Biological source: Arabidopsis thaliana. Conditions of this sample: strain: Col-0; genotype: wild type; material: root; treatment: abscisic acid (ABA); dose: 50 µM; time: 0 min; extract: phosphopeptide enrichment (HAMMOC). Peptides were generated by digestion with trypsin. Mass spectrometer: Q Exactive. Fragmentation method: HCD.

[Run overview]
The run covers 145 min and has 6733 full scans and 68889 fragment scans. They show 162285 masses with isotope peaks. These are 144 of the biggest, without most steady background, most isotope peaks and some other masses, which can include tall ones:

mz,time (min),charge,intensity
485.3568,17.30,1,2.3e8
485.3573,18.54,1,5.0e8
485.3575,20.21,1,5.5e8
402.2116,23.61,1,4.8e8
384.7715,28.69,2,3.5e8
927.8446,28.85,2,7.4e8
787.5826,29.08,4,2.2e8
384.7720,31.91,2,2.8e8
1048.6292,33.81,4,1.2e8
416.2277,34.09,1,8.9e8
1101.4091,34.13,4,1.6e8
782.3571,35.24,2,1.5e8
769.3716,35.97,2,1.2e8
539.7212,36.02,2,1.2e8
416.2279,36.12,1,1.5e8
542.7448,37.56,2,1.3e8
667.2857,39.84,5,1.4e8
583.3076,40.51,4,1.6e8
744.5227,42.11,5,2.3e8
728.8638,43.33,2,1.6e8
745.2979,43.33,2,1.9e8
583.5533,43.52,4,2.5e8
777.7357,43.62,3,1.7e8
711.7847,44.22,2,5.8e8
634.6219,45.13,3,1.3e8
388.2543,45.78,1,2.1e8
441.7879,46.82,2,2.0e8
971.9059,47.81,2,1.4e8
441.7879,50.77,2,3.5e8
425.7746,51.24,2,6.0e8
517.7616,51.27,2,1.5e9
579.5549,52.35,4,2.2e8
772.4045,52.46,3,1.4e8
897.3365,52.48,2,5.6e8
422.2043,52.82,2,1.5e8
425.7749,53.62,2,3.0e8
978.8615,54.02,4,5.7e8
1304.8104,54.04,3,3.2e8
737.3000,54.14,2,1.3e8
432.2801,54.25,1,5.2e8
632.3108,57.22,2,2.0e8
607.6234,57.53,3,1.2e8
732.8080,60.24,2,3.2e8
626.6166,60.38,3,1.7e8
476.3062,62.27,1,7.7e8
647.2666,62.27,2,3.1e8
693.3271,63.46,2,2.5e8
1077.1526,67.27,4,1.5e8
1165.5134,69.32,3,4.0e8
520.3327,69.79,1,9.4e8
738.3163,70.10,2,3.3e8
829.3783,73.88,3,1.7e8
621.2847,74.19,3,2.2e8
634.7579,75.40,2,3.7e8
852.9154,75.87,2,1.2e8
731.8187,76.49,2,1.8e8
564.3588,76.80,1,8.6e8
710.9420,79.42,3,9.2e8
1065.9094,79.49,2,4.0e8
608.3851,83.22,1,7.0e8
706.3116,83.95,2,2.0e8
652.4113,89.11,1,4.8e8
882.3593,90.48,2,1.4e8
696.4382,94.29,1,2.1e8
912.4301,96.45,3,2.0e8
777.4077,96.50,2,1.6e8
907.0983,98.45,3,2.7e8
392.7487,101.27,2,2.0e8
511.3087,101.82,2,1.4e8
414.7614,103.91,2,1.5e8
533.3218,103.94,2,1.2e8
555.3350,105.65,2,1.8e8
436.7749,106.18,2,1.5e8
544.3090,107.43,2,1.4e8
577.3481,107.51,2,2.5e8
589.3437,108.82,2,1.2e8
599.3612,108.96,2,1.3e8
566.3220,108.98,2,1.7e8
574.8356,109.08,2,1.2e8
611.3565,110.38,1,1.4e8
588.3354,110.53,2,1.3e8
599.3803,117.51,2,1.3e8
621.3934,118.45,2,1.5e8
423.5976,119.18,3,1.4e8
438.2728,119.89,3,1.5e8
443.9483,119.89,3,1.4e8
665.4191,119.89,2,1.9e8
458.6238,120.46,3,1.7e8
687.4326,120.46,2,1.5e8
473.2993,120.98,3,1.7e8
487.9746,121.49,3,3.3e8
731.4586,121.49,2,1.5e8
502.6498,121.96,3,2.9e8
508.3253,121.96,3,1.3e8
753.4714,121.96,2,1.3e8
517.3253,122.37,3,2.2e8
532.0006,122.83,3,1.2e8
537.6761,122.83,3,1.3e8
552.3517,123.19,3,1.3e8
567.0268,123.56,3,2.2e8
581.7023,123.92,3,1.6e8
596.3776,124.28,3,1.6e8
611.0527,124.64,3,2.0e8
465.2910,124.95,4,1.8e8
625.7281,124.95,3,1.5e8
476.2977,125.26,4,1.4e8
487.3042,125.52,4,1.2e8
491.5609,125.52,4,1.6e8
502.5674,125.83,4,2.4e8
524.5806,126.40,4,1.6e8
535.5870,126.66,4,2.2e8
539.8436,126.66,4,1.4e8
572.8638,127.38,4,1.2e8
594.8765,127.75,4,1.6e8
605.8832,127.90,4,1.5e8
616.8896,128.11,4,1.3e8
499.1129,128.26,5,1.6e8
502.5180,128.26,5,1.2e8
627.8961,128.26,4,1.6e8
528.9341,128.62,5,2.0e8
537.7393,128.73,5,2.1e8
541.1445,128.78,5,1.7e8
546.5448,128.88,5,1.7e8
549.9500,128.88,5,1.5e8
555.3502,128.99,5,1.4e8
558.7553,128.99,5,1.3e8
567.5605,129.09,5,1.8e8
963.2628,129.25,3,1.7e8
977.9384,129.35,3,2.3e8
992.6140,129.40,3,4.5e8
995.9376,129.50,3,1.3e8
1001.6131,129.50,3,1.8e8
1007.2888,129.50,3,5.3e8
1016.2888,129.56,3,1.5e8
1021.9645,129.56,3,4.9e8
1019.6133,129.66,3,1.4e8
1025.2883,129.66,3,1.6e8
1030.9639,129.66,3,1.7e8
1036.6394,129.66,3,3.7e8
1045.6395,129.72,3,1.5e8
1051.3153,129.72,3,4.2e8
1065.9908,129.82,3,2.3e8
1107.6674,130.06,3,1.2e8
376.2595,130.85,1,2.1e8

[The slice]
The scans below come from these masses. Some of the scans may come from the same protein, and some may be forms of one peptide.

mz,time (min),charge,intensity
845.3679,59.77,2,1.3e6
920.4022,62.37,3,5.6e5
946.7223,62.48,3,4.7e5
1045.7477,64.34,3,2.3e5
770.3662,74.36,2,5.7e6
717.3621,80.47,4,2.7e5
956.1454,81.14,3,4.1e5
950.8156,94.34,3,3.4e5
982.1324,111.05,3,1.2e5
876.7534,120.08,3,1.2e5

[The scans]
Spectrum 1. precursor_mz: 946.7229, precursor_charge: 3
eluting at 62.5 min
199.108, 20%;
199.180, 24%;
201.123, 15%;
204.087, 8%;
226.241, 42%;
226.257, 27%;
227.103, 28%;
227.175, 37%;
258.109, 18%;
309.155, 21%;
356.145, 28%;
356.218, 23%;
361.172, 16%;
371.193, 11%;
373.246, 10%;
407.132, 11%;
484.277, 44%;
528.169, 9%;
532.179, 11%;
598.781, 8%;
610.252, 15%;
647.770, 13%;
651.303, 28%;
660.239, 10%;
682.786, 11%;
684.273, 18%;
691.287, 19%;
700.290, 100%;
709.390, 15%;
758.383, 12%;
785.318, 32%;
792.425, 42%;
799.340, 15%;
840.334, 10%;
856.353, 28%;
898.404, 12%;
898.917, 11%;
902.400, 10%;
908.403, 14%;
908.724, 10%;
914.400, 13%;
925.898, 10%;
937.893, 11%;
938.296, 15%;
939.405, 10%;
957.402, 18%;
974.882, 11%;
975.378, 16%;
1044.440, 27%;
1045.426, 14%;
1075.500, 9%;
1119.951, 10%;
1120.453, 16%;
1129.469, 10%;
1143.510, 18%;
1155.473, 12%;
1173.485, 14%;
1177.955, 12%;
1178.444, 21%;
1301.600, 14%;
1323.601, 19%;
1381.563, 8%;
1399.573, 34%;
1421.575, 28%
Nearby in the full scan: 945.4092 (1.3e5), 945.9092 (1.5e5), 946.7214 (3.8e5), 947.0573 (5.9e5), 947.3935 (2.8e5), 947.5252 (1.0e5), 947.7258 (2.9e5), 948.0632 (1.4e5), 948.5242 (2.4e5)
Candidate: ILEQPQT[+79.9663]PSS[+79.9663]PTPEESTATRS[+79.9663]PTGS - 0.75 or ILEQPQT[+79.9663]PS[+79.9663]SPTPEESTATRS[+79.9663]PTGS - 0.20
Protein: Transcription factor E2FB (E2FB, Q9FV71)
What each peak is for the leading candidate: 199.108: int(PT), 199.180: a2, 227.103: int(PE), 227.175: b2, 258.109: int(EQ), 356.145: int(PEE), 356.218: b3, 361.172: y4, 371.193: int(LEQ), 407.132: int(PQT[+79.9663]), 484.277: b4, 528.169: y5, 651.303: y13-H3PO4²⁺, 684.273: y6, 691.287: y13-H2O²⁺, 700.290: y13²⁺, 709.390: b6, 758.383: y8-H3PO4, 785.318: y7, 792.425: b7-H3PO4, 799.340: y15²⁺, 856.353: y8, 925.898: y18-H3PO4²⁺, 957.402: y9, 974.882: y18²⁺, 975.378: y18²⁺+i, 1044.440: y10, 1075.500: y11-H3PO4, 1143.510: b10-H3PO4, 1155.473: y11-H2O, 1173.485: y11, 1177.955: y21²⁺, 1301.600: y13-H3PO4, 1381.563: y13-H2O, 1399.573: y13, 1421.575: b12-H2O

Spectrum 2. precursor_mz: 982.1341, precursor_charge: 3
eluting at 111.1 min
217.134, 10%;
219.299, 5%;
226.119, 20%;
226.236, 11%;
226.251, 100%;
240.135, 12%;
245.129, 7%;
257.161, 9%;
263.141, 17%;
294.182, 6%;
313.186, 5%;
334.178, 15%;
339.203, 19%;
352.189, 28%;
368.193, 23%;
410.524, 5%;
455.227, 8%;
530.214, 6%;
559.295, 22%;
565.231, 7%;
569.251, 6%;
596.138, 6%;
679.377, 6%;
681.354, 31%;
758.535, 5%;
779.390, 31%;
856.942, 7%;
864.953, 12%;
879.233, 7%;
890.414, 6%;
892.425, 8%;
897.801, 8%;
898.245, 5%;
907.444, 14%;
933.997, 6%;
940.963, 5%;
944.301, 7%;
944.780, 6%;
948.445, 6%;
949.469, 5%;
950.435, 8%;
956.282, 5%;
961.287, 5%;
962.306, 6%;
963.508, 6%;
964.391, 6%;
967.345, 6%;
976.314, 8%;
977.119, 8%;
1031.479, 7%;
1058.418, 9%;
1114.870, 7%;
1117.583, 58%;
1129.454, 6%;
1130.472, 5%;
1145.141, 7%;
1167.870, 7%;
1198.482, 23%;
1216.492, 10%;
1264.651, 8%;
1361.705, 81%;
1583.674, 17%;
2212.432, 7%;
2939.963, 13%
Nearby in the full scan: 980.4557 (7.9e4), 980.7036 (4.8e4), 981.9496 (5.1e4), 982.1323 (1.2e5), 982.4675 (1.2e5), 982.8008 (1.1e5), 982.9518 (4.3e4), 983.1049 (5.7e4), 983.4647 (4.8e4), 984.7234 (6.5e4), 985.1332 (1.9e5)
Candidate: APSFS[+79.9663]STSNVASPAAQPFPIQPISFC[+57.0215]R - 0.25 or APS[+79.9663]FSSTSNVASPAAQPFPIQPISFC[+57.0215]R - 0.25 or APSFSS[+79.9663]TSNVASPAAQPFPIQPISFC[+57.0215]R - 0.20 or APSFSSTS[+79.9663]NVASPAAQPFPIQPISFC[+57.0215]R - 0.10
Protein: Protein TIFY 3B (TIFY3B, Q9C5K8)
What each peak is for the leading candidate: 217.134: int(PF-CO), 226.119: int(QP), 240.135: int(PAA), 245.129: int(PF), 339.203: int(PIQ), 368.193: int(PAAQ), 559.295: y9²⁺, 569.251: y4, 681.354: y11²⁺, 779.390: y6, 864.953: y15²⁺, 890.414: y7-NH3, 907.444: y7, 949.469: prec-H3PO4³⁺, 1031.479: b11-H3PO4, 1058.418: b10, 1117.583: y9, 1129.454: b11, 1198.482: b12-H2O, 1216.492: b12, 1264.651: y10, 1361.705: y11, 1583.674: b16

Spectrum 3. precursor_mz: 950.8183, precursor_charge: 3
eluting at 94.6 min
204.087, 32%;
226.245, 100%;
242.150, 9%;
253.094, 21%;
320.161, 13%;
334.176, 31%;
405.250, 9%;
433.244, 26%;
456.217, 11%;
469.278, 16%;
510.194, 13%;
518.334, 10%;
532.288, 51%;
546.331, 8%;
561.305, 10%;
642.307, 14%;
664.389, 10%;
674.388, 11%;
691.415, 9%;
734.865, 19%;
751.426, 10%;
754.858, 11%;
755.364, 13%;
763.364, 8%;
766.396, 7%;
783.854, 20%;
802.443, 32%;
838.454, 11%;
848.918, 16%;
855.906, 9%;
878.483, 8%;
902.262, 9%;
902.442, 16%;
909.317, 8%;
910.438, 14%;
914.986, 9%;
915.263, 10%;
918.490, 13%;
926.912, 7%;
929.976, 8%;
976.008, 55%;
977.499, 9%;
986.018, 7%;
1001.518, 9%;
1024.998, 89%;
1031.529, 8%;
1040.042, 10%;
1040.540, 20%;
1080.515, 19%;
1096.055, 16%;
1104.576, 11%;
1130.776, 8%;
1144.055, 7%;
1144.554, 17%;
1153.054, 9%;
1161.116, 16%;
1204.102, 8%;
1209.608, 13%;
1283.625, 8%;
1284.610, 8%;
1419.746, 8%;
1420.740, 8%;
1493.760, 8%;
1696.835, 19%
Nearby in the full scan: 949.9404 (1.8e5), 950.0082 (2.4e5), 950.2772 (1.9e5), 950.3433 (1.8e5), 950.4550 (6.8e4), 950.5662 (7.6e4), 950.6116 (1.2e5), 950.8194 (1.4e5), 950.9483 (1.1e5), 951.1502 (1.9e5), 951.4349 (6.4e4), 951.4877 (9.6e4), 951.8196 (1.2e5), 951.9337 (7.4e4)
Candidate: IGYVLQQPGLAAMPQPPPRHS[+79.9663]PPYR - 0.90
Protein: RRM domain-containing protein (C24_LOCUS15513, A0A5S9XK88)
What each peak is: 242.150: int(GLA), 320.161: int(GYV), 334.176: b3, 405.250: a4, 433.244: b4, 469.278: int(VLQQ), 518.334: a5, 532.288: y4, 546.331: b5, 642.307: y10²⁺, 674.388: b6, 754.858: y12²⁺, 755.364: y12²⁺+i, 802.443: b7, 855.906: y14²⁺, 976.008: y18-H3PO4²⁺, 1024.998: y18²⁺, 1040.042: y19-H3PO4²⁺, 1040.540: y19-H3PO4²⁺+i, 1080.515: y19-NH3²⁺, 1144.055: y20-H2O²⁺, 1144.554: y20-NH3²⁺, 1153.054: y20²⁺, 1209.608: y21²⁺, 1283.625: y10

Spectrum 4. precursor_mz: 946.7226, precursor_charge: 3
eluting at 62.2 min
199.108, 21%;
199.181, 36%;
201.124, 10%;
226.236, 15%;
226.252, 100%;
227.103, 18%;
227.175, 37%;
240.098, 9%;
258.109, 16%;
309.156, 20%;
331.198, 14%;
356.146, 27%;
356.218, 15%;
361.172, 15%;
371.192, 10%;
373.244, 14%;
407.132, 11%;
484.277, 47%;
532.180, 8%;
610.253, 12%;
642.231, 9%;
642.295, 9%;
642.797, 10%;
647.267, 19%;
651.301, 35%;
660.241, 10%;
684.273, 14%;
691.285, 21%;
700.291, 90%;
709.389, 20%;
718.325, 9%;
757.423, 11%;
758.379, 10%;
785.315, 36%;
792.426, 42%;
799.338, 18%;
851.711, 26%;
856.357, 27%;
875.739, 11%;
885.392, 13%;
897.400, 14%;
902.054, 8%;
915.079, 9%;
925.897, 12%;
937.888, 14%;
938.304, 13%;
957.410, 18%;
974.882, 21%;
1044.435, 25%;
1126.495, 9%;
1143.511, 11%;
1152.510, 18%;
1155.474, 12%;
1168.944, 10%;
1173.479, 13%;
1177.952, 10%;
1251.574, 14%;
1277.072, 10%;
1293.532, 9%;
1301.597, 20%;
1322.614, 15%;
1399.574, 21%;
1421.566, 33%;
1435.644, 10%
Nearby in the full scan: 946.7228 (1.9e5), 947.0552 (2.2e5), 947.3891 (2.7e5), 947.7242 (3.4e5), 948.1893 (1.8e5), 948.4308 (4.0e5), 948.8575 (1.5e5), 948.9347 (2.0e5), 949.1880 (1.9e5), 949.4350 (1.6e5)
Candidate: ILEQPQT[+79.9663]PSS[+79.9663]PTPEESTATRS[+79.9663]PTGS - 0.80 or ILEQPQT[+79.9663]PS[+79.9663]SPTPEESTATRS[+79.9663]PTGS - 0.15
Protein: Transcription factor E2FB (E2FB, Q9FV71)
What each peak is for the leading candidate: 199.108: int(PT), 199.181: a2, 227.103: int(PE), 227.175: b2, 240.098: int(EQ-H2O), 258.109: int(EQ), 356.146: int(PEE), 356.218: b3, 361.172: y4, 371.192: int(LEQ), 407.132: int(PQT[+79.9663]), 484.277: b4, 651.301: y13-H3PO4²⁺, 684.273: y6, 691.285: y13-H2O²⁺, 700.291: y13²⁺, 709.389: b6, 758.379: y8-H3PO4, 785.315: y7, 792.426: b7-H3PO4, 799.338: y15²⁺, 856.357: y8, 925.897: y18-H3PO4²⁺, 957.410: y9, 974.882: y18²⁺, 1044.435: y10, 1143.511: b10-H3PO4, 1155.474: y11-H2O, 1168.944: y21-H2O²⁺, 1173.479: y11, 1177.952: y21²⁺, 1301.597: y13-H3PO4, 1399.574: y13, 1421.566: b12-H2O

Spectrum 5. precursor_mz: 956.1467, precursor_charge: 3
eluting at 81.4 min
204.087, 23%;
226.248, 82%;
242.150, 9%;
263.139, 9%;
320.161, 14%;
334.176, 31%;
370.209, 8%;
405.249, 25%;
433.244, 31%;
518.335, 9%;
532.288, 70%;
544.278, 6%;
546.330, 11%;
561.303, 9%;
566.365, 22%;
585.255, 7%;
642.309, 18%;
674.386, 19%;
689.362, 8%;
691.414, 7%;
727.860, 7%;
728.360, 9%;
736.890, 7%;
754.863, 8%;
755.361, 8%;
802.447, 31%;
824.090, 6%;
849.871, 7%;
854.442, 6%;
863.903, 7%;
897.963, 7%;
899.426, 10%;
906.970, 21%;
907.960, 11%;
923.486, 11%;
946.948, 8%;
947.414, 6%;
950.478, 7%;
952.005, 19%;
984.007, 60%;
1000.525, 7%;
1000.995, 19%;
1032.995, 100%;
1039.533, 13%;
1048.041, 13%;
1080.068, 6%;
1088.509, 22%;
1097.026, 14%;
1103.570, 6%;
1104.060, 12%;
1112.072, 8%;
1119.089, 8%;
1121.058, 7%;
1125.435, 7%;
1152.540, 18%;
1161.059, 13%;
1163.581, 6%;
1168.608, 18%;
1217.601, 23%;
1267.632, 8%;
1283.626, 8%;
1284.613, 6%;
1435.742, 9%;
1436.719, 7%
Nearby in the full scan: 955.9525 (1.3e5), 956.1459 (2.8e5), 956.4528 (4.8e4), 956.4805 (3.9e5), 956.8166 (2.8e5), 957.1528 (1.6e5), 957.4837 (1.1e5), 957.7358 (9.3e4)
Compared with scan 3, this peptide measures about 15.99 Da heavier. The peaks in common include scan 3's b3, b4, b5, b6, b7, y4, y10²⁺ and y12²⁺. Moved by the same mass, divided by the ion's charge: that scan's y14²⁺ to 863.903, y18²⁺ to 1032.995, y20²⁺ to 1161.059, y21²⁺ to 1217.601.
Candidate: IGYVLQQPGLAAM[+15.9949]PQPPPRHS[+79.9663]PPYR - 0.90
Protein: RRM domain-containing protein (C24_LOCUS15513, A0A5S9XK88)
What each peak is: 242.150: int(LQ), 263.139: int(YV), 320.161: int(GYV), 334.176: b3, 370.209: int(LQQ), 405.249: a4, 433.244: b4, 518.335: a5, 532.288: y4, 546.330: b5, 642.309: y10²⁺, 674.386: b6, 754.863: y12²⁺, 755.361: y12²⁺+i, 802.447: b7, 863.903: y14²⁺, 899.426: y15²⁺, 906.970: y16-H3PO4²⁺, 923.486: prec-H3PO4³⁺, 946.948: y16-H2O²⁺, 950.478: prec-NH3³⁺, 984.007: y18-H3PO4²⁺, 1000.995: y18-CH4SO²⁺, 1032.995: y18²⁺, 1048.041: y19-H3PO4²⁺, 1088.509: y19-NH3²⁺, 1097.026: y19²⁺, 1112.072: y20-H3PO4²⁺, 1119.089: b21-H3PO4²⁺, 1152.540: y20-NH3²⁺, 1161.059: y20²⁺, 1168.608: y21-H3PO4²⁺, 1217.601: y21²⁺

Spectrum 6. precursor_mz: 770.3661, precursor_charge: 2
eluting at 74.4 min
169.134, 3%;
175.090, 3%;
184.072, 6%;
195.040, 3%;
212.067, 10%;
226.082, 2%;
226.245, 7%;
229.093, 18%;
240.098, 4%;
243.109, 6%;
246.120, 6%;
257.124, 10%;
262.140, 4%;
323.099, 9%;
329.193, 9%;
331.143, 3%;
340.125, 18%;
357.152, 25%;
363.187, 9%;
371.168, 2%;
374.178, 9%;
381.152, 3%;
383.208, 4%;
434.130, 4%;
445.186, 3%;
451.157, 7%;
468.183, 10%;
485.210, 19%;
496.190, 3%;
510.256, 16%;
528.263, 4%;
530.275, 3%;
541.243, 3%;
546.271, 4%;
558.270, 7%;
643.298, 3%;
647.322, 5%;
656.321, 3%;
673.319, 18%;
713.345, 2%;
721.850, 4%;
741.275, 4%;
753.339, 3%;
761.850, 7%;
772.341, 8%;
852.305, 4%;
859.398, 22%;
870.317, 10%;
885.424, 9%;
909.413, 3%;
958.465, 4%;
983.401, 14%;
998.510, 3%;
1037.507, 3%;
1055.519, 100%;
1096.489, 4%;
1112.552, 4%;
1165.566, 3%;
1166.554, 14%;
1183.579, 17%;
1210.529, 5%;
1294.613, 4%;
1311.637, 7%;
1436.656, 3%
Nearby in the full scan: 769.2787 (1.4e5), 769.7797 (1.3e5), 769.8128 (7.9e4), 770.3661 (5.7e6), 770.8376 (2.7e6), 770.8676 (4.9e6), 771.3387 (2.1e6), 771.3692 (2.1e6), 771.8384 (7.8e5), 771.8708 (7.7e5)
Candidate: NNQQPVWYFTDK - 0.99
Protein: Beta-adaptin-like protein B (BETAB-AD, Q9SUS3)
What each peak is: 212.067: b2-NH3, 229.093: b2, 243.109: int(NQ), 257.124: int(QQ), 262.140: y2, 340.125: b3-NH3, 357.152: b3, 363.187: y3, 371.168: int(NQQ), 383.208: int(PVW), 468.183: b4-NH3, 485.210: b4, 510.256: y4, 528.263: y8²⁺, 546.271: int(PVWY), 647.322: y10-H2O²⁺, 656.321: y10²⁺, 673.319: y5, 713.345: y11²⁺, 761.850: prec-NH3²⁺, 859.398: y6, 958.465: y7, 1037.507: y8-H2O, 1055.519: y8, 1165.566: y9-H2O, 1166.554: y9-NH3, 1183.579: y9, 1294.613: y10-NH3, 1311.637: y10

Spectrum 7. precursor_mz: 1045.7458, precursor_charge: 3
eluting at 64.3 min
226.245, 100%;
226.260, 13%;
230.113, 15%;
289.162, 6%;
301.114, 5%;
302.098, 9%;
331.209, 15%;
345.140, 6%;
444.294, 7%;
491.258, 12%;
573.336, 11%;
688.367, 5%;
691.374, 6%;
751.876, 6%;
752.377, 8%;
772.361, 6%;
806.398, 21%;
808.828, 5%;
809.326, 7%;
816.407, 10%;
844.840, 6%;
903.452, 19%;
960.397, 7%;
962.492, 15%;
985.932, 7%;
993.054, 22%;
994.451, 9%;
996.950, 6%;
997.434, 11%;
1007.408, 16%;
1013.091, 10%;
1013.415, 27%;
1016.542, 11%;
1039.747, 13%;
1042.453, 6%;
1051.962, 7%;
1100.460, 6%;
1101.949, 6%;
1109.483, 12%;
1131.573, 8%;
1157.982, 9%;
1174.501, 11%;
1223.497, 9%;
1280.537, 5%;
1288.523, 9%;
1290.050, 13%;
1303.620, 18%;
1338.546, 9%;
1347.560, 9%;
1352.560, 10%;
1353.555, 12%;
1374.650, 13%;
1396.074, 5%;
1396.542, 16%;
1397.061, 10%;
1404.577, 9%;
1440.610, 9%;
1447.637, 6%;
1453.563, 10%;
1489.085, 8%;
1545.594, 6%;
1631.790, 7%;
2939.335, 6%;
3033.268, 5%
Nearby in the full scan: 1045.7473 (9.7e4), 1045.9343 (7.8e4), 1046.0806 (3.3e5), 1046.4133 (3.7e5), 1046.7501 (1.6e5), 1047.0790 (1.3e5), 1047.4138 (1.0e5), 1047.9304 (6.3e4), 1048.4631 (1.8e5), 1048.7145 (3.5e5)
Candidate: no peptide assigned

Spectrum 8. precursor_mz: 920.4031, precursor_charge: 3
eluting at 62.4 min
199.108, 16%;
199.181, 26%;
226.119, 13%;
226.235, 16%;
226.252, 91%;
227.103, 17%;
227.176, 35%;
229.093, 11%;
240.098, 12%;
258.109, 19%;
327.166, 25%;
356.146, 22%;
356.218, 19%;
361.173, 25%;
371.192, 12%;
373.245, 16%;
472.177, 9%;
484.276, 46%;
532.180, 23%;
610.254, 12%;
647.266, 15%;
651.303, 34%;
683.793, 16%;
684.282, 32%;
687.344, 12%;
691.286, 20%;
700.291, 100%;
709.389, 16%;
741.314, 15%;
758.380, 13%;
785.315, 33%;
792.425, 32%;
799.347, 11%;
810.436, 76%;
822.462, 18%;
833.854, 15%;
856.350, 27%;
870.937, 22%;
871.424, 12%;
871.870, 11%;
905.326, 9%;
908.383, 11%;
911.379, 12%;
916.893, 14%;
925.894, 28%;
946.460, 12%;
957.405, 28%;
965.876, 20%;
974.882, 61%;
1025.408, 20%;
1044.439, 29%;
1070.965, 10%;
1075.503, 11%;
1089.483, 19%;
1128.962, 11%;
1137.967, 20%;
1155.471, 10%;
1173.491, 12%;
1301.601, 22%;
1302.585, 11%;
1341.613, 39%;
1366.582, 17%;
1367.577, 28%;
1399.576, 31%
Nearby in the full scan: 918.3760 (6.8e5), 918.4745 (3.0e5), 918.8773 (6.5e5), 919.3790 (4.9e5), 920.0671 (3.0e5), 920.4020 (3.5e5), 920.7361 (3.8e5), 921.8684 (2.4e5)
Candidate: ILEQPQTPSS[+79.9663]PTPEESTATRS[+79.9663]PTGS isolated at M+1 - 0.90
Protein: Transcription factor E2FB (E2FB, Q9FV71)
What each peak is: 199.108: int(TP), 199.181: a2, 226.119: int(QP), 227.103: int(PE), 227.176: b2, 240.098: int(EQ-H2O), 258.109: int(EQ), 327.166: int(PQT), 356.146: int(PEE), 356.218: b3, 361.173: y4, 371.192: int(LEQ), 484.276: b4, 651.303: y13-H3PO4²⁺, 687.344: y7-H3PO4, 691.286: y13-H2O²⁺, 700.291: y13²⁺, 709.389: b6, 758.380: y8-H3PO4, 785.315: y7, 792.425: b7-H2O, 799.347: y15²⁺, 810.436: b7, 833.854: y16-H3PO4²⁺, 856.350: y8, 925.894: y18-H3PO4²⁺, 946.460: y10-H3PO4, 957.405: y9, 965.876: y18-H2O²⁺, 974.882: y18²⁺, 1025.408: y19²⁺, 1044.439: y10, 1075.503: y11-H3PO4, 1128.962: y21-H2O²⁺, 1137.967: y21²⁺, 1155.471: y11-H2O, 1173.491: y11, 1301.601: y13-H3PO4, 1341.613: b12-H2O, 1399.576: y13

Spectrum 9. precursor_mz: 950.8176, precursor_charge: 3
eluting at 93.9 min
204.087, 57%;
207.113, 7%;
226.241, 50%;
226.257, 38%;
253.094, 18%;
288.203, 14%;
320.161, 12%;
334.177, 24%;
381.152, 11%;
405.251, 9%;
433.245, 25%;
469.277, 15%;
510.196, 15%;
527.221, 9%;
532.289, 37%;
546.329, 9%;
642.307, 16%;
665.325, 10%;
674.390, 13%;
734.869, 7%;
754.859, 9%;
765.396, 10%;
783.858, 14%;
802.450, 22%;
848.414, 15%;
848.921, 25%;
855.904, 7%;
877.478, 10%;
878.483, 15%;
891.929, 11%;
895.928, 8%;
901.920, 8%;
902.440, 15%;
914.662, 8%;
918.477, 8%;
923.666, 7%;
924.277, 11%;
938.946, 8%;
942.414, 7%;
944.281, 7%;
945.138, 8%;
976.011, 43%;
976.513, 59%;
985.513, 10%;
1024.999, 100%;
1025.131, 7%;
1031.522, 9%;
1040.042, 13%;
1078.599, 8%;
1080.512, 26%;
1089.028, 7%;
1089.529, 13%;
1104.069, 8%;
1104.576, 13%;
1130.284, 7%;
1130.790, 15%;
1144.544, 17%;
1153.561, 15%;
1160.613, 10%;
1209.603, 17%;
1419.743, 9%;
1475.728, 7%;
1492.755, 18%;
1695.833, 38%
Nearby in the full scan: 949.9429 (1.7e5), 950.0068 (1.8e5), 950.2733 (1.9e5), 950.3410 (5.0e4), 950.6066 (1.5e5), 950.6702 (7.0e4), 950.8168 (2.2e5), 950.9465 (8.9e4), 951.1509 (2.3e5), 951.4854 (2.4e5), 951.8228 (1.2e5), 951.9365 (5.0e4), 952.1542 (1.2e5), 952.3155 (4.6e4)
Same precursor as scan 3. Shared peaks include that scan's b6, b7, y4, y10²⁺, y12²⁺, y14²⁺, y18²⁺ and y21²⁺.
Candidate: IGYVLQQPGLAAMPQPPPRHS[+79.9663]PPYR - 0.90
Protein: RRM domain-containing protein (C24_LOCUS15513, A0A5S9XK88)
What each peak is: 320.161: int(GYV), 334.177: b3, 405.251: a4, 433.245: b4, 469.277: int(VLQQ), 532.289: y4, 546.329: b5, 642.307: y10²⁺, 674.390: b6, 754.859: y12²⁺, 802.450: b7, 855.904: y14²⁺, 945.138: prec-NH3³⁺, 976.011: y18-H3PO4²⁺, 976.513: y18-H3PO4²⁺+i, 1024.999: y18²⁺, 1040.042: y19-H3PO4²⁺, 1080.512: y19-NH3²⁺, 1089.028: y19²⁺, 1089.529: y19²⁺+i, 1104.069: y20-H3PO4²⁺, 1104.576: y20-H3PO4²⁺+i, 1144.544: y20-NH3²⁺, 1160.613: y21-H3PO4²⁺, 1209.603: y21²⁺

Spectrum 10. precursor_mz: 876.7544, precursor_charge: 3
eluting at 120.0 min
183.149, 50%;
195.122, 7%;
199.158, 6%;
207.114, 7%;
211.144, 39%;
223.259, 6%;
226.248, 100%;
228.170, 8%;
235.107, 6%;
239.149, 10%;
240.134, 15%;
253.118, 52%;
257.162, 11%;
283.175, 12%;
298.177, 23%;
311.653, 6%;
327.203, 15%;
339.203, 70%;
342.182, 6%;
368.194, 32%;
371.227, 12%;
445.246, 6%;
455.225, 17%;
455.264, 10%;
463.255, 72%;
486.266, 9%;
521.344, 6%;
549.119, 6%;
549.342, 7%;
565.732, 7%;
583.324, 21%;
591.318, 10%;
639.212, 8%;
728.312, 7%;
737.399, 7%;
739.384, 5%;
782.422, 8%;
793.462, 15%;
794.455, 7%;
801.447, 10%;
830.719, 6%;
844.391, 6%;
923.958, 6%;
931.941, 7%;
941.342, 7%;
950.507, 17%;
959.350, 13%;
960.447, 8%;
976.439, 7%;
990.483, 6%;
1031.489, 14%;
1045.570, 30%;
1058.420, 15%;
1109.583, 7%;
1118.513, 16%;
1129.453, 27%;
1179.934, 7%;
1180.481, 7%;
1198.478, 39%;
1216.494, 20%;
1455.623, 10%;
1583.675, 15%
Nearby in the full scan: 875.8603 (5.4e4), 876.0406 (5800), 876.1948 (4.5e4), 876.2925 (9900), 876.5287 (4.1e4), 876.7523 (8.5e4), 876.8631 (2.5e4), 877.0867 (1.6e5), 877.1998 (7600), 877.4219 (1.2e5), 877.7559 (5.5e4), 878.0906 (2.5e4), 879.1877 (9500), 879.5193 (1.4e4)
Candidate: APSFS[+79.9663]STSNVASPAAQPFPIQPISF - 0.30 or APSFSS[+79.9663]TSNVASPAAQPFPIQPISF - 0.25 or APS[+79.9663]FSSTSNVASPAAQPFPIQPISF - 0.20 or APSFSSTS[+79.9663]NVASPAAQPFPIQPISF - 0.05
Protein: Protein TIFY 3B (TIFY3B, Q9C5K8)
What each peak is for the leading candidate: 235.107: y2-H2O, 240.134: int(PAA), 253.118: y2, 298.177: int(PIS), 339.203: int(PIQ), 342.182: int(PFP), 368.194: int(PAAQ), 445.246: y4-H2O, 455.264: int(PFPI), 463.255: y4, 549.342: int(PIQPI), 583.324: int(PFPIQ), 591.318: y5, 639.212: b6-H2O, 801.447: y7, 941.342: b9-H2O, 959.350: b9, 960.447: b10-H3PO4, 1031.489: b11-H3PO4, 1045.570: y9, 1058.420: b10, 1118.513: b12-H3PO4, 1129.453: b11, 1198.478: b12-H2O, 1216.494: b12, 1455.623: b15, 1583.675: b16

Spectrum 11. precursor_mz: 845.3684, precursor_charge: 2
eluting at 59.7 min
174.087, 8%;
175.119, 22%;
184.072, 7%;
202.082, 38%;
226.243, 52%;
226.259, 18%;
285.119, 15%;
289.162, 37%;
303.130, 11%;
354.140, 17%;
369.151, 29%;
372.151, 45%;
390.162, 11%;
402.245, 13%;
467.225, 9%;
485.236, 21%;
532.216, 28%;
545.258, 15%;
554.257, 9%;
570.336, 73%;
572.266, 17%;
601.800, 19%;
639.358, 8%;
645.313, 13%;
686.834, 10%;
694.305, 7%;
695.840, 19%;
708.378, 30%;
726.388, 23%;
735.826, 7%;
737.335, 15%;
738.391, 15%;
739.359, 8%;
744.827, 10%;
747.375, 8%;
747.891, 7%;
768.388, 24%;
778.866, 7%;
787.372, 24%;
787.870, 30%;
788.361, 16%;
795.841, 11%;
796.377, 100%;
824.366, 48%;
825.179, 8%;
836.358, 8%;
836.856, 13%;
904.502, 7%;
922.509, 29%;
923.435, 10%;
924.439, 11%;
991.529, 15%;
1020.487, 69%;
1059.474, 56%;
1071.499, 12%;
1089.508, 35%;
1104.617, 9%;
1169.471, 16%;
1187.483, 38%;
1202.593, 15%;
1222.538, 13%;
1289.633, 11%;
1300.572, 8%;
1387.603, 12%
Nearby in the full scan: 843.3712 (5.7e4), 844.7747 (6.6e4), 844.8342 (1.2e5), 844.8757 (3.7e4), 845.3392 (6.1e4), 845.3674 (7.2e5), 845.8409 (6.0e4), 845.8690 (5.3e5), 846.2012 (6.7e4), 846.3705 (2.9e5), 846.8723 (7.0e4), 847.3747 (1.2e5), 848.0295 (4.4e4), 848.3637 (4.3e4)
Candidate: NSTSIS[+79.9663]PVSS[+79.9663]PALNR - 0.99
Protein: Protein TIFY 3B (TIFY3B, Q9C5K8)
What each peak is: 174.087: a2, 175.119: y1, 184.072: b2-H2O, 202.082: b2, 285.119: b3-H2O, 289.162: y2, 303.130: b3, 372.151: b4-H2O, 390.162: b4, 402.245: y3, 485.236: b5-H2O, 545.258: y10-H3PO4²⁺, 570.336: y5, 572.266: b6-H3PO4, 601.800: y11-H3PO4²⁺, 639.358: y6-H3PO4, 645.313: y12-H3PO4²⁺, 694.305: y12²⁺, 695.840: y13-H3PO4²⁺, 726.388: y7-H3PO4, 735.826: y13-H2O²⁺, 737.335: y6, 739.359: y14-H3PO4²⁺, 744.827: y13²⁺, 768.388: b8-H3PO4, 796.377: prec-H3PO4²⁺, 824.366: y7, 836.358: prec-H2O²⁺, 836.856: prec-NH3²⁺, 922.509: y9-H3PO4, 923.435: y8, 924.439: y8+i, 1020.487: y9, 1089.508: y10-H3PO4, 1169.471: y10-H2O, 1187.483: y10, 1202.593: y11-H3PO4, 1289.633: y12-H3PO4, 1300.572: y11, 1387.603: y12

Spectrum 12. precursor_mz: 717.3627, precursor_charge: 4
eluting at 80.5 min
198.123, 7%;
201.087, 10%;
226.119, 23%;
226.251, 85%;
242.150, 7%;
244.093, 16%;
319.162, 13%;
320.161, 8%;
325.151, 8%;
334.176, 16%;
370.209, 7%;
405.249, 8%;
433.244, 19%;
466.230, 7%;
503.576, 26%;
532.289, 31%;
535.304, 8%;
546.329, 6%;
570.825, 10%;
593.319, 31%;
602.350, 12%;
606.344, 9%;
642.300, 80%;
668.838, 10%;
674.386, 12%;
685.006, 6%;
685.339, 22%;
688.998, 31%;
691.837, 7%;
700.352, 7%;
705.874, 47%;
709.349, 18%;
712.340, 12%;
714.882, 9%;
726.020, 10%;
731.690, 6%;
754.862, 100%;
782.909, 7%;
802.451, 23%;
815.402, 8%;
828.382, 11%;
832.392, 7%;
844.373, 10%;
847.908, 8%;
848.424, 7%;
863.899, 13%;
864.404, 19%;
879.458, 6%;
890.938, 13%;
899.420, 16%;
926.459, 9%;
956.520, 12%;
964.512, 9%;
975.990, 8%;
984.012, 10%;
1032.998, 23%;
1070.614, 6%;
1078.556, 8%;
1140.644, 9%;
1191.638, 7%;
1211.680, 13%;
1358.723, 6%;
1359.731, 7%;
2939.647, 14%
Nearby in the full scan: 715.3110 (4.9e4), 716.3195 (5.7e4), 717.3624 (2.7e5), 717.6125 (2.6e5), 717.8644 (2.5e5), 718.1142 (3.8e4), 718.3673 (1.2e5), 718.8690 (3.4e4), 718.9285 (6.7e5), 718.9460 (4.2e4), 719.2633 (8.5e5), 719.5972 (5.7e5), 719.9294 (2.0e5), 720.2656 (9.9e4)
Same neutral mass as scan 5, at another charge. Recurring here: that scan's b6, b7, y4, y10²⁺, y12²⁺, y14²⁺, y15²⁺ and y18²⁺.
Candidate: IGYVLQQPGLAAM[+15.9949]PQPPPRHS[+79.9663]PPYR - 0.99
Protein: RRM domain-containing protein (C24_LOCUS15513, A0A5S9XK88)
What each peak is: 198.123: int(QP-CO), 226.119: int(QP), 242.150: int(LQ), 320.161: int(GYV), 334.176: b3, 370.209: int(LQQ), 405.249: a4, 433.244: b4, 503.576: y12³⁺, 532.289: y4, 546.329: b5, 593.319: y10-H3PO4²⁺, 642.300: y10²⁺, 674.386: b6, 688.998: y18³⁺, 705.874: y12-H3PO4²⁺, 731.690: y19³⁺, 754.862: y12²⁺, 802.451: b7, 828.382: y13²⁺, 863.899: y14²⁺, 864.404: y14²⁺+i, 899.420: y15²⁺, 956.520: b9, 984.012: y18-H3PO4²⁺, 1032.998: y18²⁺, 1140.644: b11, 1211.680: b12, 1358.723: b13, 1359.731: b13+i

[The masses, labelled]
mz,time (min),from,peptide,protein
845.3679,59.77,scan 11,NSTSIS[+79.9663]PVSS[+79.9663]PALNR,TIFY3B
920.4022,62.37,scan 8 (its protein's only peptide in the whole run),ILEQPQTPSS[+79.9663]PTPEESTATRS[+79.9663]PTGS isolated at M+1,E2FB (rests on one peptide)
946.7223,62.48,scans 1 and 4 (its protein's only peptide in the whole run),ILEQPQT[+79.9663]PSS[+79.9663]PTPEESTATRS[+79.9663]PTGS (site uncertain),E2FB (rests on one peptide)
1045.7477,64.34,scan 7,not assigned,-
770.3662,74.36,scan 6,NNQQPVWYFTDK,BETAB-AD
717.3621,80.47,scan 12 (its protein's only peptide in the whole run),IGYVLQQPGLAAM[+15.9949]PQPPPRHS[+79.9663]PPYR,RRM domain-containing protein (A0A5S9XK88) (rests on one peptide)
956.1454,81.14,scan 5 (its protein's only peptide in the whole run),IGYVLQQPGLAAM[+15.9949]PQPPPRHS[+79.9663]PPYR,RRM domain-containing protein (A0A5S9XK88) (rests on one peptide)
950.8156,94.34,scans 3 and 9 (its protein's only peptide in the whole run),IGYVLQQPGLAAMPQPPPRHS[+79.9663]PPYR,RRM domain-containing protein (A0A5S9XK88) (rests on one peptide)
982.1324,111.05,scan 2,APSFS[+79.9663]STSNVASPAAQPFPIQPISFC[+57.0215]R (site uncertain),TIFY3B
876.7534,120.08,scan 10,APSFS[+79.9663]STSNVASPAAQPFPIQPISF (site uncertain),TIFY3B

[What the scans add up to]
- Scans 2, 10 and 11: 3 peptides of Protein TIFY 3B (TIFY3B, Q9C5K8). These scans cover residues 92-133 of its 187 residues.